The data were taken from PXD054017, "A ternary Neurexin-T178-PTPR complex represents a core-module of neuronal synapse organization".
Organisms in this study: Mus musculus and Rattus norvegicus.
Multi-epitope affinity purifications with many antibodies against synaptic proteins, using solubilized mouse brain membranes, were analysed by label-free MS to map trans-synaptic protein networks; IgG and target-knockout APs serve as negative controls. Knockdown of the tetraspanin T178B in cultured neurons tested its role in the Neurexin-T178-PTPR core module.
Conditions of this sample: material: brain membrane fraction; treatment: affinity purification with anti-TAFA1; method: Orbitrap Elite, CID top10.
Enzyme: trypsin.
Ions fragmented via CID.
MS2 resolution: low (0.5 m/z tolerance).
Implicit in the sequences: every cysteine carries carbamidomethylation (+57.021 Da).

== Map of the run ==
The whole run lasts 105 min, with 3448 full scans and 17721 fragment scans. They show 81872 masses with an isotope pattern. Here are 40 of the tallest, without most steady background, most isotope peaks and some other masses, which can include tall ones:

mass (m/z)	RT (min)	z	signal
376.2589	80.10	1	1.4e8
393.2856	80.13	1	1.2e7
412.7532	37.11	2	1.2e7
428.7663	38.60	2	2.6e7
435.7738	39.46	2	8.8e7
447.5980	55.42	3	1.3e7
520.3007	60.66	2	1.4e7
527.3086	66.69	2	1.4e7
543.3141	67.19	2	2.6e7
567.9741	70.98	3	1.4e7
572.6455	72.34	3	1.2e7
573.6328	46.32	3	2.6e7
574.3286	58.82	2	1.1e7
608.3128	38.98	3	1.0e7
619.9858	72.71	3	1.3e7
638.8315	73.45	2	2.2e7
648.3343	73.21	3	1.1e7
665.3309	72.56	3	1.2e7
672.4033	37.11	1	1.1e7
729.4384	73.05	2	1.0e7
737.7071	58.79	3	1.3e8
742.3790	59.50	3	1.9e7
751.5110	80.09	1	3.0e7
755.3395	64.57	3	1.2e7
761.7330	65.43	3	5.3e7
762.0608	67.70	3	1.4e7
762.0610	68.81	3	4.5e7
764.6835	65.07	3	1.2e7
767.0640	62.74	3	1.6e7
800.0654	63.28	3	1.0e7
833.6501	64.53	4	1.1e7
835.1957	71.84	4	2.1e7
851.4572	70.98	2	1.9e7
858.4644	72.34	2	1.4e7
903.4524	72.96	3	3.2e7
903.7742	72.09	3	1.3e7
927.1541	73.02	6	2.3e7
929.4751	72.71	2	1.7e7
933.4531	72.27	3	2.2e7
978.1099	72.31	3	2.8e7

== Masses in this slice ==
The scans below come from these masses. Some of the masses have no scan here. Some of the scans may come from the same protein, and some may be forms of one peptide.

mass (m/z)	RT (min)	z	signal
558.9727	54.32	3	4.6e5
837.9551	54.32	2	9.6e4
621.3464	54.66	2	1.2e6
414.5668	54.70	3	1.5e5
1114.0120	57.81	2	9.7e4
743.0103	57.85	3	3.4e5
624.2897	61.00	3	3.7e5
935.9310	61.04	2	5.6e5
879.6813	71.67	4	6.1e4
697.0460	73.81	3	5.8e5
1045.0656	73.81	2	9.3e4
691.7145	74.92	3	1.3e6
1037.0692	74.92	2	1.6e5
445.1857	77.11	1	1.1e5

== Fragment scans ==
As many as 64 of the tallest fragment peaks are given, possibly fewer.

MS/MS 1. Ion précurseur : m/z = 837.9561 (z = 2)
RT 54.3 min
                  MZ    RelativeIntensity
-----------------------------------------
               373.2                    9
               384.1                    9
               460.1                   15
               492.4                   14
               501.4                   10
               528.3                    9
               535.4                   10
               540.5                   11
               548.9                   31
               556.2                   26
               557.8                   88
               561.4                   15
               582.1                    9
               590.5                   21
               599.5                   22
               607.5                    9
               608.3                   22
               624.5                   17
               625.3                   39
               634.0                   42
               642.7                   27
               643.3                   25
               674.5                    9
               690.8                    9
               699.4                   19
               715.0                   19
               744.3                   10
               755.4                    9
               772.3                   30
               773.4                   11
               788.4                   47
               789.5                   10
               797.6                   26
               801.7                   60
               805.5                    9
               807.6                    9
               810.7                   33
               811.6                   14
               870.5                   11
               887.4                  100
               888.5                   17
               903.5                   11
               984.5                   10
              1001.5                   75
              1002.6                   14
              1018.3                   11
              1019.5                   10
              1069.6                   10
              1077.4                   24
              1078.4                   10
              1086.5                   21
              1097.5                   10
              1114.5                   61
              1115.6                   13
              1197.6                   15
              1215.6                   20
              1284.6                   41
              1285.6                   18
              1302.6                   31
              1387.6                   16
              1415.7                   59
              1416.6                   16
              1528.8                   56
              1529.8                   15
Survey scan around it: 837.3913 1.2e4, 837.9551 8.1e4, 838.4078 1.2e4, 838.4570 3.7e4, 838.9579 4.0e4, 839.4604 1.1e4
Peptide candidates:
  RLNTASEDNLTSLLK (0.99)
Protein: Voltage-gated inwardly rectifying potassium channel KCNH7 (Kcnh7, Q9ER47)
Peak assignments: 887.4 -> b8, 557.8 -> b10++, 1001.5 -> b9, 1114.5 -> b10, 1415.7 -> b13, 1528.8 -> b14, 788.4 -> y7, 1284.6 -> b12-H2O, 625.3 -> b6-H2O, 1302.6 -> b12, 772.3 -> b7, 556.2 -> b5, 643.3 -> b6, 608.3 -> b11++, 1086.5 -> a10, 1215.6 -> b11, 888.5 -> b8 M+1, 1387.6 -> y13-H2O, 1416.6 -> b13 M+1, 1197.6 -> b11-H2O, 561.4 -> y5, 1529.8 -> b14 M+1, 1002.6 -> b9 M+1, 1115.6 -> b10 M+1, 773.4 -> b7 M+1, 903.5 -> y8, 1097.5 -> b10-NH3, 501.4 -> b9++, 984.5 -> b9-NH3, 789.5 -> y7 M+1, 373.2 -> y3, 755.4 -> b7-NH3, 674.5 -> y6, 528.3 -> a5, 384.1 -> b3

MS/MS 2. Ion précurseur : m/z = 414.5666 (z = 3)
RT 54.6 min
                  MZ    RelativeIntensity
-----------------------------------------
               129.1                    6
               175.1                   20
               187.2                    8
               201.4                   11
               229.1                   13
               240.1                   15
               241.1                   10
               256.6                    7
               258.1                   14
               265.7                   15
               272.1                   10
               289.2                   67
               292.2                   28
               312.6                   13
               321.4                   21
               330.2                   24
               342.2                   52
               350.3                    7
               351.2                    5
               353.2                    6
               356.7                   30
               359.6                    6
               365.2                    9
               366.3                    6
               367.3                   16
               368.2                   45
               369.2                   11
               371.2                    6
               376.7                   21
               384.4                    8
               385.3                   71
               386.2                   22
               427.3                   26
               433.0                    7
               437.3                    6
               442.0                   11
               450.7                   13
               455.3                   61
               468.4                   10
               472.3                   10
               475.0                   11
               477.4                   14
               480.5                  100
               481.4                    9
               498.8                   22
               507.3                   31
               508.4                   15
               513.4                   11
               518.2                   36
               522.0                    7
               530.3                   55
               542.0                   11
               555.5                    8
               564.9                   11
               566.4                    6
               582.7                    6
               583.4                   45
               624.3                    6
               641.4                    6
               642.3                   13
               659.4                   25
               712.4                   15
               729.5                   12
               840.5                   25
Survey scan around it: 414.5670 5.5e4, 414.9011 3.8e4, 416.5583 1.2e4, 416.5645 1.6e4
Peptide candidates:
  LDLLQEQLNR (0.99)
Protein: Voltage-gated inwardly rectifying potassium channel KCNH7 (Kcnh7, Q9ER47)
Peak assignments: 385.3 -> y3-NH3 or y6-H2O++, 289.2 -> y2, 455.3 -> b4, 530.3 -> y4, 342.2 -> b3, 583.4 -> b5, 507.3 -> y8++, 356.7 -> b6++, 292.2 -> b5++, 427.3 -> a4, 840.5 -> b7, 659.4 -> y5, 330.2 -> y5++, 175.1 -> y1, 265.7 -> y4++, 712.4 -> b6, 477.4 -> b8++, 229.1 -> b2, 450.7 -> y7++, 642.3 -> y5-NH3, 564.9 -> y9++, 468.4 -> b8-H2O++, 272.1 -> y2-NH3, 437.3 -> b4-H2O, 566.4 -> b5-NH3, 641.4 -> y5-H2O

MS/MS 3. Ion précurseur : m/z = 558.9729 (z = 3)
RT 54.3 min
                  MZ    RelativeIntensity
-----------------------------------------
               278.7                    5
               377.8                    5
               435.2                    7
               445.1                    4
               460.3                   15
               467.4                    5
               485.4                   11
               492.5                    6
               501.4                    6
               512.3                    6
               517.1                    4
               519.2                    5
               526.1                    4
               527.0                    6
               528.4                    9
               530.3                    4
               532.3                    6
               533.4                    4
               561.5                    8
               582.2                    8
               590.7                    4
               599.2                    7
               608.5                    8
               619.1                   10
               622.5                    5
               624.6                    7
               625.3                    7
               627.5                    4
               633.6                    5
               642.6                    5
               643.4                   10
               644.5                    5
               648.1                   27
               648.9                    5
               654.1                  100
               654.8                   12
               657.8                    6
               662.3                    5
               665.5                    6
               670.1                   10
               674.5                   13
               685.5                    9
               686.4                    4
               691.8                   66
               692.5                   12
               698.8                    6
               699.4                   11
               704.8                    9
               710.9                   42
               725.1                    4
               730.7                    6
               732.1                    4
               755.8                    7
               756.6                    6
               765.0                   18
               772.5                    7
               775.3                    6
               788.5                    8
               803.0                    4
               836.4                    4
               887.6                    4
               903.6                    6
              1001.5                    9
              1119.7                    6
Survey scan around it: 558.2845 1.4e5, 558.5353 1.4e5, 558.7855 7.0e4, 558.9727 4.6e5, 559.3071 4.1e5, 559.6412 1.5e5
Same neutral mass as scan 1, at another charge and at about the same time. Shared peaks include that scan's b8, b9, b9++, b11++, y5, y6, y7 and y8.
Peptide candidates:
  RLNTASEDNLTSLLK (0.99)
Protein: Voltage-gated inwardly rectifying potassium channel KCNH7 (Kcnh7, Q9ER47)
Peak assignments: 765.0 -> b14++, 460.3 -> y4, 674.5 -> y6, 485.4 -> b4, 699.4 -> b13-H2O++, 643.4 -> b6, 528.4 -> a5, 1001.5 -> b9, 608.5 -> b11++, 788.5 -> y7, 561.5 -> y5, 772.5 -> b7, 903.6 -> y8, 501.4 -> b9++, 1119.7 -> y10, 278.7 -> b5++, 467.4 -> b4-H2O, 644.5 -> b6 M+1, 887.6 -> b8

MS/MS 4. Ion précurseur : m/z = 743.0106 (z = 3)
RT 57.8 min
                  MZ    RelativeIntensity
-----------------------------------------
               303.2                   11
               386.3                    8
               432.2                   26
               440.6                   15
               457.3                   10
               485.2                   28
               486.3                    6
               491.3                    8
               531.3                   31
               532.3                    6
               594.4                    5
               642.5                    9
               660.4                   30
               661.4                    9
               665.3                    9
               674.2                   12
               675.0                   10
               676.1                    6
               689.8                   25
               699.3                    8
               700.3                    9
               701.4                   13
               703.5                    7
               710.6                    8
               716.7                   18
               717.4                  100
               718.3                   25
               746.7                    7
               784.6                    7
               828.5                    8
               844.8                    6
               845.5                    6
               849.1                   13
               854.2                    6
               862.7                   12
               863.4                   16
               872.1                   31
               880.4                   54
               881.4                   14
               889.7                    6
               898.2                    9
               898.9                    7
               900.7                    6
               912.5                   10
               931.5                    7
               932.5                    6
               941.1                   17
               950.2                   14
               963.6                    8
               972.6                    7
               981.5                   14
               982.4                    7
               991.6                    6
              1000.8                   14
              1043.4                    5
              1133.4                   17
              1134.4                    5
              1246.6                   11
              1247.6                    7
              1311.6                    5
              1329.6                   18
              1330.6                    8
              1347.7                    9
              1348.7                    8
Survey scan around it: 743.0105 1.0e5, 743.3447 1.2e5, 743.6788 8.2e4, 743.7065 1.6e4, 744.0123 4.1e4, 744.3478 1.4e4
Peptide candidates:
  AAWGVSETESDLTYGEVEQR (0.99)
Protein: Voltage-gated inwardly rectifying potassium channel KCNH7 (Kcnh7, Q9ER47)
Peak assignments: 717.4 -> y6, 880.4 -> y7, 531.3 -> y4, 872.1 -> y15++, 660.4 -> y5, 485.2 -> b5, 432.2 -> y3, 718.3 -> y6 M+1, 1329.6 -> b13-H2O, 1133.4 -> b11, 941.1 -> y17-H2O++, 981.5 -> y8, 950.2 -> y17++, 881.4 -> y7 M+1, 849.1 -> b16++, 701.4 -> b7, 674.2 -> b13++, 1246.6 -> b12, 303.2 -> y2, 912.5 -> y16-H2O++, 457.3 -> a5, 1347.7 -> b13, 661.4 -> y5 M+1, 700.3 -> y6-NH3, 665.3 -> b13-H2O++, 491.3 -> y8++, 699.3 -> y6-H2O, 1330.6 -> b13-H2O M+1, 1348.7 -> b13 M+1, 386.3 -> b4, 828.5 -> y14++, 1247.6 -> b12 M+1, 898.9 -> b17++, 982.4 -> y8 M+1, 931.5 -> b9, 532.3 -> y4 M+1, 486.3 -> b5 M+1, 1134.4 -> b11 M+1

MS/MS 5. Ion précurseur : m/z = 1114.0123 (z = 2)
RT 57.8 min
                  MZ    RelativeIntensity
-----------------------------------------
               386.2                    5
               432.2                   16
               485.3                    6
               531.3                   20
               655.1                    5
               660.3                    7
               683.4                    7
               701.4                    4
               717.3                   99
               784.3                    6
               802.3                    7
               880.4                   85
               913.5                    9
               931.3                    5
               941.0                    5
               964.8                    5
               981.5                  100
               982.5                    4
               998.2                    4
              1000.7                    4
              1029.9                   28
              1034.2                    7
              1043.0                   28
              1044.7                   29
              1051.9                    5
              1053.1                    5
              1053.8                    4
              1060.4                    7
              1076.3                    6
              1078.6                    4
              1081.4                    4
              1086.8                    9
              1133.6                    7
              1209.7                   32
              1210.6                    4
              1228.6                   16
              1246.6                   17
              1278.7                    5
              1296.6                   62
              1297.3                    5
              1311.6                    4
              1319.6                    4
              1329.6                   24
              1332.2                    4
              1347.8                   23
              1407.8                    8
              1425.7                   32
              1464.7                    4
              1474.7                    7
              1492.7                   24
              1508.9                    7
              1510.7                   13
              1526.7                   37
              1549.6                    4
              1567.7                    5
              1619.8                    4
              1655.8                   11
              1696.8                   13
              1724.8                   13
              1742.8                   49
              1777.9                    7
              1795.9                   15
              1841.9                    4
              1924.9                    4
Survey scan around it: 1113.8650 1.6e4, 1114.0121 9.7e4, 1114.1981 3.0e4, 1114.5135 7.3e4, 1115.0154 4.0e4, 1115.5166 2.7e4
The same neutral mass as scan 4, in a different charge state and at about the same time. Shared peaks include scan 4's b12, b13, y3, y4, y5, y6, y7 and y8.
Peptide candidates:
  AAWGVSETESDLTYGEVEQR (0.99)
Protein: Voltage-gated inwardly rectifying potassium channel KCNH7 (Kcnh7, Q9ER47)
Peak assignments: 981.5 -> y8, 717.3 -> y6, 880.4 -> y7, 1296.6 -> y11, 1742.8 -> y15, 1526.7 -> y13, 1425.7 -> y12, 1209.7 -> y10, 1043.0 -> y18++, 1492.7 -> b14-H2O, 1329.6 -> b13-H2O, 1347.8 -> b13, 531.3 -> y4, 1246.6 -> b12, 432.2 -> y3, 1228.6 -> b12-H2O, 1795.9 -> b17, 1696.8 -> b16, 1724.8 -> y15-H2O, 1510.7 -> b14, 1655.8 -> y14, 913.5 -> b9-H2O, 1407.8 -> y12-H2O, 660.3 -> y5, 1777.9 -> b17-H2O, 683.4 -> b7-H2O, 1133.6 -> b11, 802.3 -> b8, 784.3 -> b8-H2O, 485.3 -> b5, 1567.7 -> b15, 386.2 -> b4, 1278.7 -> y11-H2O, 931.3 -> b9, 941.0 -> y17-H2O++, 701.4 -> b7, 982.5 -> y8 M+1, 1078.6 -> y19++, 1210.6 -> y10 M+1, 1549.6 -> b15-H2O, 1319.6 -> a13, 1841.9 -> y16, 1924.9 -> b18

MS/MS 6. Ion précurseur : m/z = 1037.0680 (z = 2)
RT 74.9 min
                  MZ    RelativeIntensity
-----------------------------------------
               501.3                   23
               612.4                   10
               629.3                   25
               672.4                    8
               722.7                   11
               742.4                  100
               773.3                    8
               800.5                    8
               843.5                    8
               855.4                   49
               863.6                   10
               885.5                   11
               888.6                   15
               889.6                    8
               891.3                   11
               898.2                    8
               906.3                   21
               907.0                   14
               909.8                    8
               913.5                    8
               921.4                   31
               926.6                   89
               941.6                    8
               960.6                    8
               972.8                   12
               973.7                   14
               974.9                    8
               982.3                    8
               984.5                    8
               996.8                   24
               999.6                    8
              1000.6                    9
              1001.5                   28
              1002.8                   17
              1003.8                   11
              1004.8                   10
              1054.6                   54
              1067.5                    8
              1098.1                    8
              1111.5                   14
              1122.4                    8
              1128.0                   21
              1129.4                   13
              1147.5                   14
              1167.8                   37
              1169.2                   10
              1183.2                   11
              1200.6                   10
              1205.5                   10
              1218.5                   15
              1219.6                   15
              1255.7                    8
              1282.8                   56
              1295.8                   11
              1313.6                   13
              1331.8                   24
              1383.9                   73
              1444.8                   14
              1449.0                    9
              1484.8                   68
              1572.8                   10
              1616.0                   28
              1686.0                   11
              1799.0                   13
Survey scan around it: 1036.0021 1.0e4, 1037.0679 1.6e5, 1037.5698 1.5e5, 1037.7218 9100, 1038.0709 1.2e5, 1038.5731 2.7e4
Peptide candidates:
  LESQMTTDIQAILQLLQK (0.99)
Protein: Voltage-gated inwardly rectifying potassium channel KCNH7 (Kcnh7, Q9ER47)
Peak assignments: 742.4 -> y6, 926.6 -> y8, 1383.9 -> y12, 1484.8 -> y13, 1282.8 -> y11, 1054.6 -> y9, 855.4 -> y7, 1167.8 -> y10, 1001.5 -> b9-H2O, 1616.0 -> y14, 629.3 -> y5, 1331.8 -> b12, 501.3 -> y4, 906.3 -> b8, 1218.5 -> b11, 1219.6 -> b11 M+1, 1444.8 -> b13, 907.0 -> y16-H2O++, 1147.5 -> b10, 1799.0 -> b16, 1313.6 -> b12-H2O, 1686.0 -> b15, 612.4 -> y5-NH3, 1200.6 -> b11-H2O, 1572.8 -> b14, 773.3 -> b7-H2O, 672.4 -> b6-H2O

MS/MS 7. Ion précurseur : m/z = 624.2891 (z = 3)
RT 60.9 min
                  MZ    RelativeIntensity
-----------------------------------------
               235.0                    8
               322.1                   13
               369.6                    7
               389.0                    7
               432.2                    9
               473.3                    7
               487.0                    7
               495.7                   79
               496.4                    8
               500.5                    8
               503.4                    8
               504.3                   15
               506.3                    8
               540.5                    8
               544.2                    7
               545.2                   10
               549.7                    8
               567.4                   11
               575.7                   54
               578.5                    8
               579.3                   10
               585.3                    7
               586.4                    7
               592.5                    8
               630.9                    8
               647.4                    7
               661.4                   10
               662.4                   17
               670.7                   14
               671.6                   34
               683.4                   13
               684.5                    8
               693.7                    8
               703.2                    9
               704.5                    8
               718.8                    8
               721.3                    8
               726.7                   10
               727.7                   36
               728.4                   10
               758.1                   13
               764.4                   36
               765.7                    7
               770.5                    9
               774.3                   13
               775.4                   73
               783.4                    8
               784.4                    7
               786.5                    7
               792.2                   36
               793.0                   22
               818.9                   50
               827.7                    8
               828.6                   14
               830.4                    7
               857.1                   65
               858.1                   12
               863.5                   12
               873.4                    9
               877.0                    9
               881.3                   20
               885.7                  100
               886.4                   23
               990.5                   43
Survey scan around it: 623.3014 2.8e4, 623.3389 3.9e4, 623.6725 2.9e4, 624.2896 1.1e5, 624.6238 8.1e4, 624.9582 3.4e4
Peptide candidates:
  SFSPSSQCPEFLDLEK (0.99)
Protein: Voltage-gated inwardly rectifying potassium channel KCNH7 (Kcnh7, Q9ER47)
Peak assignments: 495.7 -> y8++, 775.4 -> y13++, 575.7 -> y9++, 818.9 -> y14++, 990.5 -> y8, 764.4 -> y6, 881.3 -> b8, 504.3 -> y4, 322.1 -> b3, 683.4 -> y11++, 545.2 -> b10-H2O++, 703.2 -> b7-H2O, 432.2 -> b8-H2O++, 630.9 -> y10-H2O++, 235.0 -> b2, 721.3 -> b7, 506.3 -> b5

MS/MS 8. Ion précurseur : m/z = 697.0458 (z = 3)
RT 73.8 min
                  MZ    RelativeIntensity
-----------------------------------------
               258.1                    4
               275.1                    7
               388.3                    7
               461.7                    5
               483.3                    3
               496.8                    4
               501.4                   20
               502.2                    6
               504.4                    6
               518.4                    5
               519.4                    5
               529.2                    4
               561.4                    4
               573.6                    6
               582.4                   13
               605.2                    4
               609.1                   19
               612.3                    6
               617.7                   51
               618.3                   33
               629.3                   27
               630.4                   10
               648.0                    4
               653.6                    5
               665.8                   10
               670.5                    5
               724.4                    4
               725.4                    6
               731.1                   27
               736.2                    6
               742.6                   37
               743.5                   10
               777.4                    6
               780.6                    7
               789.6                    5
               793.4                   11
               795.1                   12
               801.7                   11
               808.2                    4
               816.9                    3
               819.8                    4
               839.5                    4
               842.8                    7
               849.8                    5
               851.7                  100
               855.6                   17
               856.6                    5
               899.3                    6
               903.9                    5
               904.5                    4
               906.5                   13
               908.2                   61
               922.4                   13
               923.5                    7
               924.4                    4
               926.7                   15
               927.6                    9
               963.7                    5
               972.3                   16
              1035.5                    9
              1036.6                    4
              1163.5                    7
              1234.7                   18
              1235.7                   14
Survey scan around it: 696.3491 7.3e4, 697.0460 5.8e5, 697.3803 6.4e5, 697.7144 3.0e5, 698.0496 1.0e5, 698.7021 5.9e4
Compared with scan 6, the neutral mass is about 15.99 Da heavier. Recurring here: that scan's y4, y5, y6, y7 and y8. Moved by the same mass: that scan's b8 to 922.4, b10 to 1163.5, b11 to 1234.7.
Peptide candidates:
  LESQM(ox)TTDIQAILQLLQK (0.99)
Protein: Voltage-gated inwardly rectifying potassium channel KCNH7 (Kcnh7, Q9ER47)
Peak assignments: 851.7 -> b15++, 908.2 -> b16++, 617.7 -> b11++, 742.6 -> y6, 731.1 -> b13++, 629.3 -> y5, 501.4 -> y4, 609.1 -> b11-H2O++, 1234.7 -> b11, 855.6 -> y7, 972.3 -> b17++, 926.7 -> y8, 1235.7 -> b11 M+1, 582.4 -> b10++, 922.4 -> b8, 795.1 -> b14++, 630.4 -> y5 M+1, 743.5 -> y6 M+1, 1035.5 -> b9, 927.6 -> y8 M+1, 275.1 -> y2, 923.5 -> b8 M+1, 388.3 -> y3, 1163.5 -> b10, 502.2 -> y4 M+1, 856.6 -> y7 M+1, 518.4 -> b9++, 605.2 -> b5, 1036.6 -> b9 M+1

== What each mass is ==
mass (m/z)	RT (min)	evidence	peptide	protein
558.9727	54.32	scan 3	RLNTASEDNLTSLLK	Kcnh7
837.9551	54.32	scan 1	RLNTASEDNLTSLLK	Kcnh7
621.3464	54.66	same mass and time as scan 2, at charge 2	LDLLQEQLNR	Kcnh7
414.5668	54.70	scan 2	LDLLQEQLNR	Kcnh7
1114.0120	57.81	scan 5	AAWGVSETESDLTYGEVEQR	Kcnh7
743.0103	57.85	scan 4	AAWGVSETESDLTYGEVEQR	Kcnh7
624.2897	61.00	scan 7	SFSPSSQCPEFLDLEK	Kcnh7
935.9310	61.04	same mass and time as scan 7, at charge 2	SFSPSSQCPEFLDLEK	Kcnh7
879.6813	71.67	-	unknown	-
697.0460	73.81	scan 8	LESQM(ox)TTDIQAILQLLQK	Kcnh7
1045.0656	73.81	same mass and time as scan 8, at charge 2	LESQM(ox)TTDIQAILQLLQK	Kcnh7
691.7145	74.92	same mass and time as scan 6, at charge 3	LESQMTTDIQAILQLLQK	Kcnh7
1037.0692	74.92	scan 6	LESQMTTDIQAILQLLQK	Kcnh7
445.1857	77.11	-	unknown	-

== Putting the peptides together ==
- Scans 1, 2, 3, 4, 5, 6, 7 and 8: 5 peptides of Voltage-gated inwardly rectifying potassium channel KCNH7 (Kcnh7, Q9ER47). These scans cover residues 1014-1061, 1101-1116 and 1130-1144 of its 1195 residues.